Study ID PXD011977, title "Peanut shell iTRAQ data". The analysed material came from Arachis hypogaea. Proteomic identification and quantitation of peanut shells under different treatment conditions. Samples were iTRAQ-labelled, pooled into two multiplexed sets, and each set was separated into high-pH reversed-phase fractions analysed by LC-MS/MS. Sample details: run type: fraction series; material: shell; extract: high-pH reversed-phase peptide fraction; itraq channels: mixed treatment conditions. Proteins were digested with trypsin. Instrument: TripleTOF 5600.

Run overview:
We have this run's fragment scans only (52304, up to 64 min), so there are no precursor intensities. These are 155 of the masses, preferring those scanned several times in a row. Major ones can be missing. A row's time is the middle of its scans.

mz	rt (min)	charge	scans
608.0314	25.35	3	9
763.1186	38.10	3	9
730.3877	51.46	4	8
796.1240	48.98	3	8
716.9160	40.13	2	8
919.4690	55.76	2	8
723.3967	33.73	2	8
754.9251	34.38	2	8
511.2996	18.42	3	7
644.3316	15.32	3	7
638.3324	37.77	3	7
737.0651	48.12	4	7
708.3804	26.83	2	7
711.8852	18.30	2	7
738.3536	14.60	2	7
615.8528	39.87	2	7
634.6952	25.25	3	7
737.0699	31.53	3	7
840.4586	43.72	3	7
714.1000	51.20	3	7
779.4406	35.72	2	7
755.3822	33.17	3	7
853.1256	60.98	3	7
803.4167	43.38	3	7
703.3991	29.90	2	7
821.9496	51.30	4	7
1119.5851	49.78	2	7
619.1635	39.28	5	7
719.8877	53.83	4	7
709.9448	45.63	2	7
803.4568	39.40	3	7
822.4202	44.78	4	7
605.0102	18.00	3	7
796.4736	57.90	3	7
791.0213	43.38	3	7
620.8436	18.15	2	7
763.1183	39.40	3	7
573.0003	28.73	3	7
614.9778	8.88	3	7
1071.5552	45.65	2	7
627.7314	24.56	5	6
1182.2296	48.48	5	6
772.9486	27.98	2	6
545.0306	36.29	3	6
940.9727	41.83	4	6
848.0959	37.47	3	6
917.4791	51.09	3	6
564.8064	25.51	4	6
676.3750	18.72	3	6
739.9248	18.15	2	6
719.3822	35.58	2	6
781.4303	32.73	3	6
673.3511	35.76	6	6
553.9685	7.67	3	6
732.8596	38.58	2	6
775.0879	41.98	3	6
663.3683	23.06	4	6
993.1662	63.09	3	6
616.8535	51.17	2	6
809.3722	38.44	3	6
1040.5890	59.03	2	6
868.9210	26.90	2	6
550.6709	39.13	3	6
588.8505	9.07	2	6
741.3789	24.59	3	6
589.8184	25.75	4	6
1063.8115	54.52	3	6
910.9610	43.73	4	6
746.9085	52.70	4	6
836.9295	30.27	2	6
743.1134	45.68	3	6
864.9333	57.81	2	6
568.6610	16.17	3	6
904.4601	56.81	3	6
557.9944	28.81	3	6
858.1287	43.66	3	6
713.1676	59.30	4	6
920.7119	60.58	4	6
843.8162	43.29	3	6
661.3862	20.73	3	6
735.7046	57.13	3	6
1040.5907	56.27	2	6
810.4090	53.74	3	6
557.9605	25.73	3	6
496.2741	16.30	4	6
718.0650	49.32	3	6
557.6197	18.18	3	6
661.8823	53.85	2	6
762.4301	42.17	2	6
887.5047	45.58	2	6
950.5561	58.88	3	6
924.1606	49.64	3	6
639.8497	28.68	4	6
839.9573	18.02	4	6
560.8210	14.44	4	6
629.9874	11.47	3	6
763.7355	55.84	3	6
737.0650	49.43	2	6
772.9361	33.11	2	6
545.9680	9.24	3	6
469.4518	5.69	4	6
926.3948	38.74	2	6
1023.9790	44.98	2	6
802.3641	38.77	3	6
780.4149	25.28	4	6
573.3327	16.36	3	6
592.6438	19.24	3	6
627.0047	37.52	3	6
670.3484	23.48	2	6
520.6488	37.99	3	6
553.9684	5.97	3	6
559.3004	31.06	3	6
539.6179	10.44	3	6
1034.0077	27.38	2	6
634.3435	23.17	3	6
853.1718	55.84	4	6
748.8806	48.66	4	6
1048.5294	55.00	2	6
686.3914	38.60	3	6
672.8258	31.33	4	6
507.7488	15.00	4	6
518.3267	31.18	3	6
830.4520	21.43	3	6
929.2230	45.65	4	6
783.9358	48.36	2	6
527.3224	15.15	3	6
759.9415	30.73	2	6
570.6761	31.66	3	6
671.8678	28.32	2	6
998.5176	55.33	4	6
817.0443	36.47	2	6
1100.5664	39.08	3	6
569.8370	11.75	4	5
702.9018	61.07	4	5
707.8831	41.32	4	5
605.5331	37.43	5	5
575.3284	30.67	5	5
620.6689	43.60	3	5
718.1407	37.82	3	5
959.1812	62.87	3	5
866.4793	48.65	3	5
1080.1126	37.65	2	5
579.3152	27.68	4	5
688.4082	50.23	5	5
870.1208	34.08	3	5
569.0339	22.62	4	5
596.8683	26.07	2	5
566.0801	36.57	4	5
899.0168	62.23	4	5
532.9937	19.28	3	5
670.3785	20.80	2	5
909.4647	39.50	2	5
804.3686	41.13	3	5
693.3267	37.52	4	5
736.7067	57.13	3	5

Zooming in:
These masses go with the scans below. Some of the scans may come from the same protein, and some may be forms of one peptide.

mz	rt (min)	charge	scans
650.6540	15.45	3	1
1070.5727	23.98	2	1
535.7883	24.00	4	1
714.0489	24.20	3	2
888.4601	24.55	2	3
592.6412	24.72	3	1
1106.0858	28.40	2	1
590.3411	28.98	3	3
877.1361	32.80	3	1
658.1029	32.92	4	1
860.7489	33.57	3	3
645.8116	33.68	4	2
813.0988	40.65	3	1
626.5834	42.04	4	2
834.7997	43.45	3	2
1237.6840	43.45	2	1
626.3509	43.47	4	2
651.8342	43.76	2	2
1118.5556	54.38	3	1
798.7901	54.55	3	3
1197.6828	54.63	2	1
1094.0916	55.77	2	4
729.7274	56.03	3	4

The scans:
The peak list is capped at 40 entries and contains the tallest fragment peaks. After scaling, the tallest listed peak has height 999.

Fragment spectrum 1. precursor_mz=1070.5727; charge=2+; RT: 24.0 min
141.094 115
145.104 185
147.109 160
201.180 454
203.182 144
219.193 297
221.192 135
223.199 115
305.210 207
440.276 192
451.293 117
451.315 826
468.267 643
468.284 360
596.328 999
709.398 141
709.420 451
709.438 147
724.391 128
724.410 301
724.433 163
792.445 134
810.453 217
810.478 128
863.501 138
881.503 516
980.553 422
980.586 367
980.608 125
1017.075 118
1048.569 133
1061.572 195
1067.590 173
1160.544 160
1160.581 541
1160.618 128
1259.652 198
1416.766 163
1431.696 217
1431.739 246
ID: (+304.21)-YQITAVSFSDASDK(+304.21)
Estimated confidence: 0.99
Source protein: Uncharacterized protein (Ahy_A06g029105, A0A445CSB3)
Peak identities: a1 440.276, y1 451.315, b1 468.284, b2 596.328, b3 709.420, y4 724.410, b4-H2O 792.445, b4 810.478, b5-H2O 863.501, b5 881.503, b6 980.586, precursor-H2O²⁺ 1061.572, b7 1067.590, y8 1160.581, y9 1259.652, y11 1431.739

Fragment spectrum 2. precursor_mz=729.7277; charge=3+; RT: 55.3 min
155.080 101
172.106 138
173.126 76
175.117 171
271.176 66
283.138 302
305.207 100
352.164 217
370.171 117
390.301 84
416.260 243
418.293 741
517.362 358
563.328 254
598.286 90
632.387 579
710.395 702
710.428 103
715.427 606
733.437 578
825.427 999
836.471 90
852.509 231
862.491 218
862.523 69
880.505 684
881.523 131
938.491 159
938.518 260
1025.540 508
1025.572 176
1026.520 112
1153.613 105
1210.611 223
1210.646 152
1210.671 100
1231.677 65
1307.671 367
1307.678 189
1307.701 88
ID: (+304.21)-LVDTFPGQSIDFFGALR
Estimated confidence: 0.99
Source protein: Ribulose bisphosphate carboxylase/oxygenase activase, chloroplastic (Ahy_B07g087748, A0A444YCV9)
Peak identities: internal PG 155.080, y1 175.117, y2-NH3 271.176, internal PGQ 283.138, internal FFG 352.164, internal PGQS 370.171, a1 390.301, y4 416.260, b1 418.293, b2 517.362, y5 563.328, b3 632.387, y6 710.395, b4-H2O 715.427, b4 733.437, y7 825.427, a5 852.509, b5-H2O 862.491, b5 880.505, y8 938.518, y9 1025.540, y10 1153.613, y11 1210.611, y12 1307.671

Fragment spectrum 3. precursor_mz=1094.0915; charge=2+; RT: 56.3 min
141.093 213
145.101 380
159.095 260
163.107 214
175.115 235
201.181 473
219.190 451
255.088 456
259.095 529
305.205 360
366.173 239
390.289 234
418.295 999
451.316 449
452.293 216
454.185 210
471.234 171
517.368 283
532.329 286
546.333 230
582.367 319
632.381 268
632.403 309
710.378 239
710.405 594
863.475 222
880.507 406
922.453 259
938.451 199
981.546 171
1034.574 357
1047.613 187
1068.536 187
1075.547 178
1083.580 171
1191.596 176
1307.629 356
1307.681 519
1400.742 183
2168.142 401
Same neutral mass as scan 2, in a different charge state. The peaks in common include that scan's b1, b2, b3, b5, y1, y6 and y12.
ID: (+304.21)-LVDTFPGQSIDFFGALR
Estimated confidence: 0.90
Source protein: Ribulose bisphosphate carboxylase/oxygenase activase, chloroplastic (Ahy_B07g087748, A0A444YCV9)
Peak identities: y1 175.115, b1 418.295, b2 517.368, b3 632.381, y6 710.405, b5 880.507, b7 1034.574, y12 1307.681

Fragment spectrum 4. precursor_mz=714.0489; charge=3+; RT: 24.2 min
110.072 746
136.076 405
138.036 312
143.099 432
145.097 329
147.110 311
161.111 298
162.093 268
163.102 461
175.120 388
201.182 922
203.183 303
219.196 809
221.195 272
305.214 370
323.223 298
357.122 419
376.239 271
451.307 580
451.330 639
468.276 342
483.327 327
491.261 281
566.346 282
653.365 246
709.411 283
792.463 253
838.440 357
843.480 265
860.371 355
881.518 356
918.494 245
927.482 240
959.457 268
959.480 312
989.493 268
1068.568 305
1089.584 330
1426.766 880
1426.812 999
Same neutral mass as scan 1, at another charge and at about the same time. Recurring here: that scan's b1, b3 and b5.
ID: (+304.21)-YQITAVSFSDASDK(+304.21)
Estimated confidence: 0.90
Source protein: Uncharacterized protein (Ahy_A06g029105, A0A445CSB3)
Peak identities: immonium Y 136.076, intact tag 305.214, b1 468.276, y2 566.346, y3 653.365, b3 709.411, b4-H2O 792.463, b5 881.518

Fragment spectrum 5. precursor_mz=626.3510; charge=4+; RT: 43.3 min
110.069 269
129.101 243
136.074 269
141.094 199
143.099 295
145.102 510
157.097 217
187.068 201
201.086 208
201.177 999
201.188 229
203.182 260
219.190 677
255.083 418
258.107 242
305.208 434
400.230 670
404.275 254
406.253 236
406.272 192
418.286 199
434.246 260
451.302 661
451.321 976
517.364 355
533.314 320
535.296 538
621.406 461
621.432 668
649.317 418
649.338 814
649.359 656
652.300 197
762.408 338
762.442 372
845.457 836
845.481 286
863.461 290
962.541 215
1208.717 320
ID: (+304.21)-TENLTVAEGVESTFVGLK(+304.21)
Estimated confidence: 0.90
Source protein: a variant or close relative of Eukaryotic translation initiation factor 2 subunit beta (Ahy_B01g051586, A0A445AMK2)
Peak identities: internal AEG 258.107, intact tag 305.208, b1 406.253, y1 451.321, b2 535.296, y3 621.432, b3 649.338, y12-NH3²⁺ 762.408, b4 762.442, b5-H2O 845.457, b5 863.461, b6 962.541

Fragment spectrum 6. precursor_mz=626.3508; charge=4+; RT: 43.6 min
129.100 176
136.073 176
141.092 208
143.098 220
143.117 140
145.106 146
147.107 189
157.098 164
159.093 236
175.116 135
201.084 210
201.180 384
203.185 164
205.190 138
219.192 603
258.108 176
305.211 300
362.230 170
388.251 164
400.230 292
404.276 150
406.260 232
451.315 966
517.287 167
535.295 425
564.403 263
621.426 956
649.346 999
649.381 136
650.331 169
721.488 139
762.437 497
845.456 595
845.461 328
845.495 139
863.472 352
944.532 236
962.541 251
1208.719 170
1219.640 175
The same precursor as scan 5 and at about the same time. The peaks in common include that scan's b1, b2, b3, b4, b5, b6, y1 and y3.
ID: (+304.21)-TENLTVAEGVESTFVGLK(+304.21)
Estimated confidence: 0.99
Source protein: a variant or close relative of Eukaryotic translation initiation factor 2 subunit beta (Ahy_B01g051586, A0A445AMK2)
Peak identities: internal GV-CO 129.100, internal GV 157.098, internal AEG 258.108, intact tag 305.211, b1 406.260, y1 451.315, b2-H2O 517.287, b2 535.295, y2 564.403, y3 621.426, b3 649.346, b4 762.437, b5-H2O 845.461, b5 863.472, b6-H2O 944.532, b6 962.541, b9 1219.640

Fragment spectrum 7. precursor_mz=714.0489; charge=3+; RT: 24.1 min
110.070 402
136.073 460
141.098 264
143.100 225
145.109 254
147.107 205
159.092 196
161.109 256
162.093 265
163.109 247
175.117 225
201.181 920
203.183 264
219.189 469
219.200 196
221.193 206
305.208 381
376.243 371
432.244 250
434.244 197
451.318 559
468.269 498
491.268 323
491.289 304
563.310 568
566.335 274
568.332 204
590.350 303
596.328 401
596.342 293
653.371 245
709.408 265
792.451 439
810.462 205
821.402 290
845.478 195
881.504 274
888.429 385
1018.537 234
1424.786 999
The same precursor as scan 4 and at about the same time. Shared peaks include that scan's b1, b3, b5, y2 and y3.
ID: (+304.21)-YQITAVSFSDASDK(+304.21)
Estimated confidence: 0.99
Source protein: Uncharacterized protein (Ahy_A06g029105, A0A445CSB3)
Peak identities: immonium Y 136.073, intact tag 305.208, y1 451.318, b1 468.269, y2 566.335, a2 568.332, b2 596.328, y3 653.371, b3 709.408, b4-H2O 792.451, b4 810.462, b5 881.504

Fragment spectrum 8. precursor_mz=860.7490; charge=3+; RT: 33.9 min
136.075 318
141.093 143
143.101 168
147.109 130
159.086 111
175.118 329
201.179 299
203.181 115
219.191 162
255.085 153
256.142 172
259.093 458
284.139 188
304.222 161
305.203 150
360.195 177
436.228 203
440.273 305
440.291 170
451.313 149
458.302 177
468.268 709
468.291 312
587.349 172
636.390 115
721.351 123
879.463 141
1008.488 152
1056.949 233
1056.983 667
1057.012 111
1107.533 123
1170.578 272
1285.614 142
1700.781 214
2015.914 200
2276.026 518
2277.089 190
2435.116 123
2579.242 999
ID: (+304.21)-YPWEGSDRDYQYEELLGR
Estimated confidence: 0.99
Source protein: Eukaryotic translation initiation factor 2 subunit beta (Ahy_B01g051586, A0A445AMK2)
Peak identities: immonium Y 136.075, y1 175.118, a1 440.273, y4 458.302, b1 468.268, y5 587.349, y11²⁺ 721.351, y7 879.463, y17²⁺ 1056.983, y9 1170.578, y10 1285.614, y14 1700.781, y16 2015.914

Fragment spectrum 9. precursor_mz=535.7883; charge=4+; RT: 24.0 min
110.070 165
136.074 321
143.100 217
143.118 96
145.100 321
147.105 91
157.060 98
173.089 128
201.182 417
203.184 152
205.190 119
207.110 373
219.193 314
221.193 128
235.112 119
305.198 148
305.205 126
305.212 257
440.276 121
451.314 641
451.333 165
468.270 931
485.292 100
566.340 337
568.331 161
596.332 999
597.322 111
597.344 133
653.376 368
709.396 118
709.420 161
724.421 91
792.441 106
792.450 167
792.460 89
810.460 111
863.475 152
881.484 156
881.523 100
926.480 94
The same neutral mass as scan 4, in a different charge state and at about the same time. Shared peaks include that scan's b1, b3, y2 and y3.
ID: (+304.21)-YQITAVSFSDASDK(+304.21)
Estimated confidence: 0.99
Source protein: Uncharacterized protein (Ahy_A06g029105, A0A445CSB3)
Peak identities: immonium Y 136.074, intact tag 305.212, a1 440.276, y1 451.314, b1 468.270, y2 566.340, a2 568.331, b2 596.332, y3 653.376, b3 709.420, y4 724.421, b4-H2O 792.460, b4 810.460, y6 926.480

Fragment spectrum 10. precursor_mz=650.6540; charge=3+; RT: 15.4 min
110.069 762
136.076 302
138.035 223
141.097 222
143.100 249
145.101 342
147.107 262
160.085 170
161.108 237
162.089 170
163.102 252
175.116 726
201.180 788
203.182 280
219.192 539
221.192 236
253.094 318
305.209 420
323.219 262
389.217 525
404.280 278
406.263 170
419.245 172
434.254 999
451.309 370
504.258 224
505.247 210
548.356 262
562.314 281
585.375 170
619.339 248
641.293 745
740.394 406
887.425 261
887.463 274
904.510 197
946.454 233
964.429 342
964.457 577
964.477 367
ID: (+304.21)-EQGETDVFVHDVDR
Estimated confidence: 0.99
Source protein: Uncharacterized protein (Ahy_B09g094494, A0A444XBB1)
Peak identities: immonium H 110.069, y1 175.116, y3 389.217, a1 406.263, b1 434.254, b2 562.314, b3 619.339, y5 641.293, y7 887.425, b6-H2O 946.454, b6 964.457

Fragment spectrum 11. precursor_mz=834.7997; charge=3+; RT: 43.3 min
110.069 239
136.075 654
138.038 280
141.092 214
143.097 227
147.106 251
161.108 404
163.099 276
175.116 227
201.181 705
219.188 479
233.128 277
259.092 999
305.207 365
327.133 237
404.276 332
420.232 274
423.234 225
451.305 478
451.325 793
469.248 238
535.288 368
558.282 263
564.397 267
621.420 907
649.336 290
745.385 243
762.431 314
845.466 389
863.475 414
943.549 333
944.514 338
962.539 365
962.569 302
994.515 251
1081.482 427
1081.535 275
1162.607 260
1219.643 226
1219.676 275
The same neutral mass as scan 5, at another charge and at about the same time. Shared peaks include scan 5's b3, b4, b5, b6, y1 and y3.
ID: (+304.21)-TENLTVAEGVESTFVGLK(+304.21)
Estimated confidence: 0.99
Source protein: a variant or close relative of Eukaryotic translation initiation factor 2 subunit beta (Ahy_B01g051586, A0A445AMK2)
Peak identities: y1 451.325, y2 564.397, y3 621.420, b3 649.336, b4-NH3 745.385, b4 762.431, b5-H2O 845.466, b5 863.475, b6-H2O 944.514, b6 962.539, b8 1162.607, b9 1219.643

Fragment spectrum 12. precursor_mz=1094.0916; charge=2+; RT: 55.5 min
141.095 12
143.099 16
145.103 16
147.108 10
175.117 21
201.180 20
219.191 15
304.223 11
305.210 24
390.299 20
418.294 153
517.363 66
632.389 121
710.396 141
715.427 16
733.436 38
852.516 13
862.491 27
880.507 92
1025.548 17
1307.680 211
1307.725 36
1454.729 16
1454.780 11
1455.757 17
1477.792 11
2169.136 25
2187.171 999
Same precursor as scan 3. The peaks in common include scan 3's b1, b2, b3, b5, y1, y6 and y12.
ID: (+304.21)-LVDTFPGQSIDFFGALR
Estimated confidence: 0.99
Source protein: Ribulose bisphosphate carboxylase/oxygenase activase, chloroplastic (Ahy_B07g087748, A0A444YCV9)
Peak identities: y1 175.117, intact tag 305.210, a1 390.299, b1 418.294, b2 517.363, b3 632.389, y6 710.396, b4-H2O 715.427, b4 733.436, a5 852.516, b5-H2O 862.491, b5 880.507, y9 1025.548, y12 1307.680, y13 1454.729, b11 1477.792, precursor 2187.171

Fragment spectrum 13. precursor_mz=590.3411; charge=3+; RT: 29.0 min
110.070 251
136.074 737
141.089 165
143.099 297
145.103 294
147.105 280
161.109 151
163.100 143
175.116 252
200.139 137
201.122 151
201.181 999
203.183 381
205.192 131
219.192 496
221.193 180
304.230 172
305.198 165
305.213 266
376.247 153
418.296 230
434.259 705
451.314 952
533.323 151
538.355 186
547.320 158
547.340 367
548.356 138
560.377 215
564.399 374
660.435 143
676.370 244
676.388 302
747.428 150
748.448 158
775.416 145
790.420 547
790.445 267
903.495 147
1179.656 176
ID: (+304.21)-ELENLTNSLK(+304.21)
Estimated confidence: 0.99
Source protein: Uncharacterized protein (Ahy_B06g079924, A0A444YGL9)
Peak identities: intact tag 305.213, b1 434.259, y1 451.314, y7²⁺ 547.320, b2 547.340, y2 564.399, b3 676.388, y4-NH3 748.448, b4 790.420, b5 903.495

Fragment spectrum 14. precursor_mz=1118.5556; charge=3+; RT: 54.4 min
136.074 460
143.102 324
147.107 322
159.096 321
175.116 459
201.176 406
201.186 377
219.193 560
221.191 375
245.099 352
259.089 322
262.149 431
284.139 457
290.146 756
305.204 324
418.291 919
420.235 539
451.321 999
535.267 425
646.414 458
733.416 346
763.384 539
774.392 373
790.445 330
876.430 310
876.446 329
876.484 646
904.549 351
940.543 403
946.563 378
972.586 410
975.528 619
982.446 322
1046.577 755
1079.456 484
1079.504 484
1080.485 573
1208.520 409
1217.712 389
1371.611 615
ID: (+304.21)-LVESGISVQSYNGDLLYEPWEVYDDR picked at isotope +3
Estimated confidence: 0.45
Also possible: (+304.21)-LVESGISVQSYN(+0.98)GDLLYEPWEVYDDR picked at isotope +2 (0.10)
A deamidated peptide is hard to tell from a heavier isotope of the unmodified one.
Source protein: Photolyase/cryptochrome alpha/beta domain-containing protein (Ahy_A09g043435, A0A445BIA0), if the peptide is right
Peak identities for the first candidate: immonium Y 136.074, y1 175.116, y2 290.146, b1 418.291, b3 646.414, y9 1208.520, b9 1217.712, y10 1371.611

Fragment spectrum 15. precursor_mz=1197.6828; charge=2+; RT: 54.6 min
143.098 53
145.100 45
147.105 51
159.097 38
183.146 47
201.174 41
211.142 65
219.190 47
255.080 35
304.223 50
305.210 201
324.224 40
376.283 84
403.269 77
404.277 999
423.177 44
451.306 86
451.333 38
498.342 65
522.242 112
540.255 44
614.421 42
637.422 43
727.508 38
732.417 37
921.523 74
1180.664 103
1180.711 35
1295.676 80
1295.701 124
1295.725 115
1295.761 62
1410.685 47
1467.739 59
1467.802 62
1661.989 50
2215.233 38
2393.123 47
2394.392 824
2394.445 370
ID: (+304.21)-VPIIVTGN(+0.98)DFSTLYAPLIR
Estimated confidence: 0.80
Source protein: a variant or close relative of Ribulose bisphosphate carboxylase/oxygenase activase, chloroplastic (Ahy_B07g087748, A0A444YCV9), if the peptide is right
Peak identities: intact tag 305.210, a1 376.283, b1 404.277, y4 498.342, b3 614.421, b4 727.508, y10 1180.664, y11 1295.701, y13 1467.739

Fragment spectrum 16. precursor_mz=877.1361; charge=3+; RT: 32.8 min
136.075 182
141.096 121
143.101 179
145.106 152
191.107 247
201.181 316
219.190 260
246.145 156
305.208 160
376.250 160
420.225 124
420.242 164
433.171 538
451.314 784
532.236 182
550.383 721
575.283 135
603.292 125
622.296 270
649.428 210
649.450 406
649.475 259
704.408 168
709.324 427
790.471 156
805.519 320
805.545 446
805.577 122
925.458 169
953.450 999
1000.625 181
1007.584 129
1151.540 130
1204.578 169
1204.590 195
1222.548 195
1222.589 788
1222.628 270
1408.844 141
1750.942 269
ID: (+304.21)-DSDSPFPTAPGYDVAGVVVK(+304.21)
Estimated confidence: 0.99
Source protein: Enoyl reductase (ER) domain-containing protein (Ahy_A05g022557, A0A445D0V9)
Peak identities: immonium Y 136.075, b1 420.242, internal PGYD 433.171, y1 451.314, internal PGYDV 532.236, y2 550.383, b3 622.296, y3 649.450, y11²⁺ 704.408, b4 709.324, y5 805.545, a6 925.458, b6 953.450, b8 1151.540, b9-H2O 1204.578, b9 1222.589

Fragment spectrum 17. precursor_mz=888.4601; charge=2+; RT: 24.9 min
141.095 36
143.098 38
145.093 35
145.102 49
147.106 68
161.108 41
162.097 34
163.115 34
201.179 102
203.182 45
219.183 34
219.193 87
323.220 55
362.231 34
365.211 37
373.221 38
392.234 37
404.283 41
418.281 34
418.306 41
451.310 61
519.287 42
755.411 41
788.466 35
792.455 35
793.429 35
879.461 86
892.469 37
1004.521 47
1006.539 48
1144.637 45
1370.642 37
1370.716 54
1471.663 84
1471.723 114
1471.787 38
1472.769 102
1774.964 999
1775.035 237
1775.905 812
ID: (+304.21)-TMETVGLSETFTR
Estimated confidence: 0.60
Source protein: Uncharacterized protein (Ahy_B06g079924, A0A444YGL9), if the peptide is right
Peak identities: b2-H2O 519.287, precursor-H2O²⁺ 879.461, y8-H2O 892.469, y12 1370.642, precursor 1775.905

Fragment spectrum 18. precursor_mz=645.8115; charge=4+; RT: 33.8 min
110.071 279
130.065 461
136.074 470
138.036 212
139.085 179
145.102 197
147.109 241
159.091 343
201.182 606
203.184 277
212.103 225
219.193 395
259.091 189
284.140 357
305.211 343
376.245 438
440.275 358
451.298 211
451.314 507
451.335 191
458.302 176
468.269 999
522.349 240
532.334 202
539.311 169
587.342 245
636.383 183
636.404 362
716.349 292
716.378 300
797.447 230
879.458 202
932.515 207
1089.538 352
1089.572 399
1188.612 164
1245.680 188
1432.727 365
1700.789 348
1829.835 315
The same neutral mass as scan 8, at another charge and at about the same time. The peaks in common include that scan's b1, y4, y5, y7 and y14.
ID: (+304.21)-YPWEGSDRDYQYEELLGR
Estimated confidence: 0.90
Source protein: Eukaryotic translation initiation factor 2 subunit beta (Ahy_B01g051586, A0A445AMK2)
Peak identities: immonium Y 136.074, immonium W 159.091, intact tag 305.211, a1 440.275, y4 458.302, b1 468.269, y5 587.342, y6 716.378, y7 879.458, y14 1700.789, y15 1829.835

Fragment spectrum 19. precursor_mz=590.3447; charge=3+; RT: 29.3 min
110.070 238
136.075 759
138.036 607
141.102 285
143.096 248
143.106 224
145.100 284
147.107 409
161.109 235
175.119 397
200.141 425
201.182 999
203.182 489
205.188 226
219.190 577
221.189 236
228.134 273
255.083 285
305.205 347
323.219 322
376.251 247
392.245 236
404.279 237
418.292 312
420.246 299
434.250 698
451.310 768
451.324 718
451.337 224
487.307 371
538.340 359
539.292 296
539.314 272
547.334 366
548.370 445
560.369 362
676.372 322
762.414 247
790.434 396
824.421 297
Same precursor as scan 13 and at about the same time. The peaks in common include that scan's b1, b2, b4 and y1.
ID: (+304.21)-ELENLTNSLK(+304.21)
Estimated confidence: 0.75
Source protein: Uncharacterized protein (Ahy_B06g079924, A0A444YGL9), if the peptide is right
Peak identities: b1 434.250, y1 451.324, b2 547.334, b3 676.372, b4 790.434

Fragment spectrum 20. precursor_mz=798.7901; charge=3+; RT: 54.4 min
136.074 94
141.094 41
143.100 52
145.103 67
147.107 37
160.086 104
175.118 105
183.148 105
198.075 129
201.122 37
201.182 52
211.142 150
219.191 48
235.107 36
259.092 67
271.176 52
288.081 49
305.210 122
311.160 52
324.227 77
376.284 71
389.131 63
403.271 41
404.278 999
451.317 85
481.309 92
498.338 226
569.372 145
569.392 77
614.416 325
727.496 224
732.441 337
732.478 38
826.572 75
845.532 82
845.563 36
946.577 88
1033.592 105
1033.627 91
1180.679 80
ID: (+304.21)-VPIIVTGN(+0.98)DFSTLYAPLIR
Estimated confidence: 0.55
Also possible: (+304.21)-VPIIVTGNDFSTLYAPLIR picked at isotope +1 (0.40)
A deamidated peptide is hard to tell from a heavier isotope of the unmodified one.
Source protein: a variant or close relative of Ribulose bisphosphate carboxylase/oxygenase activase, chloroplastic (Ahy_B07g087748, A0A444YCV9)
Peak identities for the first candidate: immonium Y 136.074, y1 175.118, internal PI-CO 183.148, internal VT 201.122, internal PI 211.142, internal FS 235.107, y2-NH3 271.176, internal GN(+0.98)D 288.081, intact tag 305.210, internal PII 324.227, a1 376.284, internal TGN(+0.98)D 389.131, b1 404.278, y4-NH3 481.309, y4 498.338, y5 569.372, b3 614.416, b4 727.496, y6 732.441, b5 826.572, y7 845.532, y8 946.577, y9 1033.592, y10 1180.679

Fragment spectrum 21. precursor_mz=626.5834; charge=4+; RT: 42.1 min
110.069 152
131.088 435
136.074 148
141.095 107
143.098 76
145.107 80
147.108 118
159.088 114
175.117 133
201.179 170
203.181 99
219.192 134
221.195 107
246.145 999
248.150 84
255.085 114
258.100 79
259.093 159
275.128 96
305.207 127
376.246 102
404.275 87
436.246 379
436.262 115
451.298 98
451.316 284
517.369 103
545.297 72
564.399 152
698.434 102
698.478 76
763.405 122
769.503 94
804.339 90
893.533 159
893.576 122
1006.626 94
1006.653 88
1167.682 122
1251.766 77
ID: (+304.21)-MPTEWIHHPWDAPLTVLR
Estimated confidence: 0.60
Source protein: Photolyase/cryptochrome alpha/beta domain-containing protein (Ahy_A09g043435, A0A445BIA0), if the peptide is right
Peak identities: immonium H 110.069, y1 175.117, y7-H2O²⁺ 376.246, b1 436.246, b4 763.405, y7 769.503

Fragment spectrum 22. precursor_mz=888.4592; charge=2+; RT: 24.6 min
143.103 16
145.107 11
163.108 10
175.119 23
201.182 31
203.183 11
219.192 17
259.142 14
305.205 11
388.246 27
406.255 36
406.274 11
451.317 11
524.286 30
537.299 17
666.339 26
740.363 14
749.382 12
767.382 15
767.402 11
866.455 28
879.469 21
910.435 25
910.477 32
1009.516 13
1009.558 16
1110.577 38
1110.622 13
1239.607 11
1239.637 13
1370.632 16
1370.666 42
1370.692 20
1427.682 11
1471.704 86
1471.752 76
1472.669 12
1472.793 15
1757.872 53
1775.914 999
ID: (+304.21)-TMETVGLSETFTR
Estimated confidence: 0.99
Source protein: Uncharacterized protein (Ahy_B06g079924, A0A444YGL9)
Peak identities: y1 175.119, y2-NH3 259.142, b1 406.255, y4 524.286, b2 537.299, b3 666.339, y6 740.363, b4-H2O 749.382, b4 767.382, b5 866.455, precursor-H2O²⁺ 879.469, y8 910.477, y9 1009.516, y10 1110.577, y11 1239.607, y12 1370.666, precursor 1775.914

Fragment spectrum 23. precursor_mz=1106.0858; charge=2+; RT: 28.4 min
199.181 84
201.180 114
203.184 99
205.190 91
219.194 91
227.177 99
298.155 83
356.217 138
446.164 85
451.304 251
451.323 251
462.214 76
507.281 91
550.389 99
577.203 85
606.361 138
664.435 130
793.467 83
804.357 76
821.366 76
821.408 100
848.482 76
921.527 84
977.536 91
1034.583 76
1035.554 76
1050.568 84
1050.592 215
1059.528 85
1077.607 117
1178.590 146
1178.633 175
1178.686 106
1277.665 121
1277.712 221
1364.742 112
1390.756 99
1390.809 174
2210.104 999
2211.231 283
ID: LLEYGNMLVQEQENVK(+304.21)
Estimated confidence: 0.99
Source protein: Ribulose bisphosphate carboxylase/oxygenase activase, chloroplastic (Ahy_B07g087748, A0A444YCV9)
Peak identities: a2 199.181, b2 227.177, b3 356.217, y1 451.323, y2 550.389, y3 664.435, y4 793.467, b7-NH3 804.357, y5 921.527, y6 1050.568, y7 1178.633, y8 1277.712, y9 1390.809

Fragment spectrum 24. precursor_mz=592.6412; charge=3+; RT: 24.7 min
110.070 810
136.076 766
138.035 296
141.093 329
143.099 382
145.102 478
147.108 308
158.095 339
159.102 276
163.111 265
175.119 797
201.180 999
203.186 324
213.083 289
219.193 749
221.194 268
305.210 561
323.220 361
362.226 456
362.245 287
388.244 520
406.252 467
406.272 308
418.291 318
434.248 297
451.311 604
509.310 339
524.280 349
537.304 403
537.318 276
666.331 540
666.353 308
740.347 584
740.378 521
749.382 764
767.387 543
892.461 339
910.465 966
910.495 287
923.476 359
The same neutral mass as scan 22, at another charge and at about the same time. Shared peaks include scan 22's b2, b3, b4, y1, y4, y6 and y8.
ID: (+304.21)-TMETVGLSETFTR
Estimated confidence: 0.99
Source protein: Uncharacterized protein (Ahy_B06g079924, A0A444YGL9)
Peak identities: y1-NH3 158.095, y1 175.119, intact tag 305.210, a2 509.310, y4 524.280, b2 537.304, b3 666.353, y6 740.347, b4-H2O 749.382, b4 767.387, y8-H2O 892.461, y8 910.465, b6 923.476

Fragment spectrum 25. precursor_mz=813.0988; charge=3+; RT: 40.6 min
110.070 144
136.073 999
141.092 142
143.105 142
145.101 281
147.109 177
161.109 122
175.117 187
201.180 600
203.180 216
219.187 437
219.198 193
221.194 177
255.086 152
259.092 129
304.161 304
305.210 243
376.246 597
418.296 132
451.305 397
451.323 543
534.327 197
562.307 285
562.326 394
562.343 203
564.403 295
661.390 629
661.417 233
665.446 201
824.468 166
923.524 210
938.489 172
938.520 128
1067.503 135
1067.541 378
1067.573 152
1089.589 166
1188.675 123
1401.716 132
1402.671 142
ID: (+304.21)-AWVYNEYGNIEETLK(+304.21)
Estimated confidence: 0.99
Source protein: Enoyl reductase (ER) domain-containing protein (Ahy_A05g022557, A0A445D0V9)
Peak identities: immonium Y 136.073, internal EE 259.092, intact tag 305.210, b1 376.246, y1 451.323, a2 534.327, b2 562.326, y2 564.403, b3 661.390, y3 665.446, b4 824.468, y5 923.524, b5 938.489, b6 1067.541

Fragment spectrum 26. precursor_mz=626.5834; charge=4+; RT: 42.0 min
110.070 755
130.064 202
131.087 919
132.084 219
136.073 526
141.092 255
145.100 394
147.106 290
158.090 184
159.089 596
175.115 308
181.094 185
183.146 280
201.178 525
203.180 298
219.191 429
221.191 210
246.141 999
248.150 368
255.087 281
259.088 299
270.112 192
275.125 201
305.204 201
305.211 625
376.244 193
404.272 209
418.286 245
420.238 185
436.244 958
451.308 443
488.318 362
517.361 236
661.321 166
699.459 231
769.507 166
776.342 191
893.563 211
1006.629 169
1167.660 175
ID: (+304.21)-MPTEWIHHPWDAPLTVLR
Estimated confidence: 0.60
Source protein: Photolyase/cryptochrome alpha/beta domain-containing protein (Ahy_A09g043435, A0A445BIA0), if the peptide is right
Peak identities: immonium H 110.070, y1-NH3 158.090, immonium W 159.089, intact tag 305.211, y7-H2O²⁺ 376.244, y4 488.318, y7 769.507, y10 1167.660

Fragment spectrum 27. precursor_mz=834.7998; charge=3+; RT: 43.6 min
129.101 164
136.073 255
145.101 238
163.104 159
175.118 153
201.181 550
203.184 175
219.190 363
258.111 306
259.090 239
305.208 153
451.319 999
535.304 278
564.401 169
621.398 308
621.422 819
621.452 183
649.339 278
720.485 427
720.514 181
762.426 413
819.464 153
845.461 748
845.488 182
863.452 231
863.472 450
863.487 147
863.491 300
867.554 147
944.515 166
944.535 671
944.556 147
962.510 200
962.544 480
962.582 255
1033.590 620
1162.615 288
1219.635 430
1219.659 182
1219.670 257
Same precursor as scan 11 and at about the same time. The peaks in common include that scan's b4, b5, b6, b8, b9, y1, y2 and y3.
ID: (+304.21)-TENLTVAEGVESTFVGLK(+304.21)
Estimated confidence: 0.99
Source protein: a variant or close relative of Eukaryotic translation initiation factor 2 subunit beta (Ahy_B01g051586, A0A445AMK2)
Peak identities: y1 451.319, b2 535.304, y2 564.401, y3 621.422, b3 649.339, y4 720.485, b4 762.426, b5-H2O 845.461, b5 863.472, y5 867.554, b6-H2O 944.535, b6 962.544, b7 1033.590, b8 1162.615, b9 1219.635

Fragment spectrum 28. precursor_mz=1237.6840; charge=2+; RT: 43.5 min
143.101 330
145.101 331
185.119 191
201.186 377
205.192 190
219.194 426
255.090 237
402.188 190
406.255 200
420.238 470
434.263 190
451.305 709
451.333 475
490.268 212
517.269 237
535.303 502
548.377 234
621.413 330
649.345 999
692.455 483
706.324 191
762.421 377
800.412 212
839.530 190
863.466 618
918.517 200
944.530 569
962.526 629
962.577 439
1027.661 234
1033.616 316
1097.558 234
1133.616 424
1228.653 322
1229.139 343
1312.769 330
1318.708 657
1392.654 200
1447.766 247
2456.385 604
ID: (+304.21)-TENLTVAEGVESTFAGLK(+304.21)
Estimated confidence: 0.99
Source protein: Eukaryotic translation initiation factor 2 subunit beta (Ahy_B01g051586, A0A445AMK2)
Peak identities: b1 406.255, b2 535.303, y3 621.413, b3 649.345, y4 692.455, b4 762.421, y5 839.530, b5 863.466, b6-H2O 944.530, b6 962.526, precursor-H2O²⁺ 1228.653, precursor-NH3²⁺ 1229.139, b10 1318.708, b11 1447.766

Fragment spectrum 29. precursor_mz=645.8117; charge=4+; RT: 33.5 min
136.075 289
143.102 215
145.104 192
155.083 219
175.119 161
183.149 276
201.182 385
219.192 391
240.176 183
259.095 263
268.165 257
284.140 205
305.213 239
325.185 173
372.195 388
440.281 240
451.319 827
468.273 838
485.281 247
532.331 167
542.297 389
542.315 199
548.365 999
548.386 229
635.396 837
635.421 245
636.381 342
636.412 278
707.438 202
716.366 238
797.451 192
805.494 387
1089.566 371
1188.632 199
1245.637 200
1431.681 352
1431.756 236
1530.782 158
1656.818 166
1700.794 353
Same neutral mass as scan 8, in a different charge state and at about the same time. Recurring here: scan 8's b1, y1 and y14.
ID: (+304.21)-YPWEGSDRDYQYEELLGR
Estimated confidence: 0.60
Source protein: Eukaryotic translation initiation factor 2 subunit beta (Ahy_B01g051586, A0A445AMK2), if the peptide is right
Peak identities: immonium Y 136.075, y1 175.119, intact tag 305.213, a1 440.281, b1 468.273, y14 1700.794
Probable co-eluting peptide: (+304.21)-AVGHAGYEVGADVSGVVAGGAK(+304.21) [z=4] - y1 451.319, y5 707.438, b8 1089.566, b9 1188.632, b13 1530.782

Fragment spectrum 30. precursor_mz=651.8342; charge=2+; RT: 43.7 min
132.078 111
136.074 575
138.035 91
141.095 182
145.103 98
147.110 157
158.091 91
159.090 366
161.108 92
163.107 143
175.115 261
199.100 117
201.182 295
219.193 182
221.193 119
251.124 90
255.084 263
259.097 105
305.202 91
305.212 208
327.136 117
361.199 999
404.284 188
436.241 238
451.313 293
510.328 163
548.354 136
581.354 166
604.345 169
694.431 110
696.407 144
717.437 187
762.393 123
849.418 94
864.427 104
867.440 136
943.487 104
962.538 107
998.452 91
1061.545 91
ID: unidentified

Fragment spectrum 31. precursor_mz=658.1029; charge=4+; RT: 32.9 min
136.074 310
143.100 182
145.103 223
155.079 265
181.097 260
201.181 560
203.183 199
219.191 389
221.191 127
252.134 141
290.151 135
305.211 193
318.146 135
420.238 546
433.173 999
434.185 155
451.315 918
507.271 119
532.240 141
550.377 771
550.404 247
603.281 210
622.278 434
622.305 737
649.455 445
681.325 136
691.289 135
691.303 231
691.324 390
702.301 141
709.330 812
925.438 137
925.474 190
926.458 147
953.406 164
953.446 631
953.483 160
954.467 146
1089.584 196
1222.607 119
Same neutral mass as scan 16, in a different charge state and at about the same time. Recurring here: scan 16's b1, b3, b4, b6, b9, y1, y2 and y3.
ID: (+304.21)-DSDSPFPTAPGYDVAGVVVK(+304.21)
Estimated confidence: 0.90
Source protein: Enoyl reductase (ER) domain-containing protein (Ahy_A05g022557, A0A445D0V9)
Peak identities: immonium Y 136.074, intact tag 305.211, internal PGY 318.146, b1 420.238, internal PGYD 433.173, y1 451.315, b2 507.271, internal PGYDV 532.240, y2 550.377, b3 622.305, y3 649.455, b4-H2O 691.324, b4 709.330, b6 953.446, b9 1222.607

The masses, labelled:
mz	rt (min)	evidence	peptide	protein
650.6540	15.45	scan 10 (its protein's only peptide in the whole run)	(+304.21)-EQGETDVFVHDVDR	Uncharacterized protein (A0A444XBB1) (rests on one peptide)
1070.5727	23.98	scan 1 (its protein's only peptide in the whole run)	(+304.21)-YQITAVSFSDASDK(+304.21)	Uncharacterized protein (A0A445CSB3) (rests on one peptide)
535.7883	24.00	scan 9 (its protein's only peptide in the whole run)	(+304.21)-YQITAVSFSDASDK(+304.21)	Uncharacterized protein (A0A445CSB3) (rests on one peptide)
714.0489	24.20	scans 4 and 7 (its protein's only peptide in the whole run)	(+304.21)-YQITAVSFSDASDK(+304.21)	Uncharacterized protein (A0A445CSB3) (rests on one peptide)
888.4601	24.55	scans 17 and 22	(+304.21)-TMETVGLSETFTR	Uncharacterized protein (A0A444YGL9)
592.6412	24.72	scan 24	(+304.21)-TMETVGLSETFTR	Uncharacterized protein (A0A444YGL9)
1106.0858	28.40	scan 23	LLEYGNMLVQEQENVK(+304.21)	Ribulose bisphosphate carboxylase/oxygenase activase, chloroplastic (A0A444YCV9)
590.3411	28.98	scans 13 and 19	(+304.21)-ELENLTNSLK(+304.21)	Uncharacterized protein (A0A444YGL9)
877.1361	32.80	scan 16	(+304.21)-DSDSPFPTAPGYDVAGVVVK(+304.21)	Enoyl reductase (ER) domain-containing protein (A0A445D0V9)
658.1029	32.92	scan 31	(+304.21)-DSDSPFPTAPGYDVAGVVVK(+304.21)	Enoyl reductase (ER) domain-containing protein (A0A445D0V9)
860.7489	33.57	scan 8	(+304.21)-YPWEGSDRDYQYEELLGR	Eukaryotic translation initiation factor 2 subunit beta (A0A445AMK2)
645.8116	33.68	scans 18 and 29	(+304.21)-YPWEGSDRDYQYEELLGR	Eukaryotic translation initiation factor 2 subunit beta (A0A445AMK2)
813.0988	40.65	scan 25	(+304.21)-AWVYNEYGNIEETLK(+304.21)	Enoyl reductase (ER) domain-containing protein (A0A445D0V9)
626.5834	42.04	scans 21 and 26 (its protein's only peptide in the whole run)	(+304.21)-MPTEWIHHPWDAPLTVLR (uncertain)	Photolyase/cryptochrome alpha/beta domain-containing protein (A0A445BIA0), if the peptide is right (rests on one peptide)
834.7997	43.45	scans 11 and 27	(+304.21)-TENLTVAEGVESTFVGLK(+304.21)	a variant or close relative of Eukaryotic translation initiation factor 2 subunit beta (A0A445AMK2)
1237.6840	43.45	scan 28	(+304.21)-TENLTVAEGVESTFAGLK(+304.21)	Eukaryotic translation initiation factor 2 subunit beta (A0A445AMK2)
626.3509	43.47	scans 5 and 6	(+304.21)-TENLTVAEGVESTFVGLK(+304.21)	a variant or close relative of Eukaryotic translation initiation factor 2 subunit beta (A0A445AMK2)
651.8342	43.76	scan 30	unknown	-
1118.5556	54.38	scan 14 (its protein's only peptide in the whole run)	(+304.21)-LVESGISVQSYNGDLLYEPWEVYDDR picked at isotope +3 (only a guess)	Photolyase/cryptochrome alpha/beta domain-containing protein (A0A445BIA0), if the peptide is right (rests on one peptide)
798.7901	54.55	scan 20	(+304.21)-VPIIVTGN(+0.98)DFSTLYAPLIR (uncertain)	a variant or close relative of Ribulose bisphosphate carboxylase/oxygenase activase, chloroplastic (A0A444YCV9)
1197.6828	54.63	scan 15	(+304.21)-VPIIVTGN(+0.98)DFSTLYAPLIR (uncertain)	a variant or close relative of Ribulose bisphosphate carboxylase/oxygenase activase, chloroplastic (A0A444YCV9), if the peptide is right
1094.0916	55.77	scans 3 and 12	(+304.21)-LVDTFPGQSIDFFGALR	Ribulose bisphosphate carboxylase/oxygenase activase, chloroplastic (A0A444YCV9)
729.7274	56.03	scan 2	(+304.21)-LVDTFPGQSIDFFGALR	Ribulose bisphosphate carboxylase/oxygenase activase, chloroplastic (A0A444YCV9)

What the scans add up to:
- Scans 2, 3, 12, 20 and 23: 3 peptides of Ribulose bisphosphate carboxylase/oxygenase activase, chloroplastic (Ahy_B07g087748, A0A444YCV9) or of its close relatives. Scan 15 may belong here too.
- Scans 5, 6, 8, 11, 18, 27 and 28: 3 peptides of Eukaryotic translation initiation factor 2 subunit beta (Ahy_B01g051586, A0A445AMK2) or of its close relatives. Scan 29 may belong here too.
- Scans 13, 22 and 24: 2 peptides of Uncharacterized protein (Ahy_B06g079924, A0A444YGL9). These scans cover residues 44-56 and 298-307 of its 311 residues. Scans 17 and 19 may belong here too.
- Scans 16, 25 and 31: 2 peptides of Enoyl reductase (ER) domain-containing protein (Ahy_A05g022557, A0A445D0V9). These scans cover residues 344-358 and 396-415 of its 638 residues.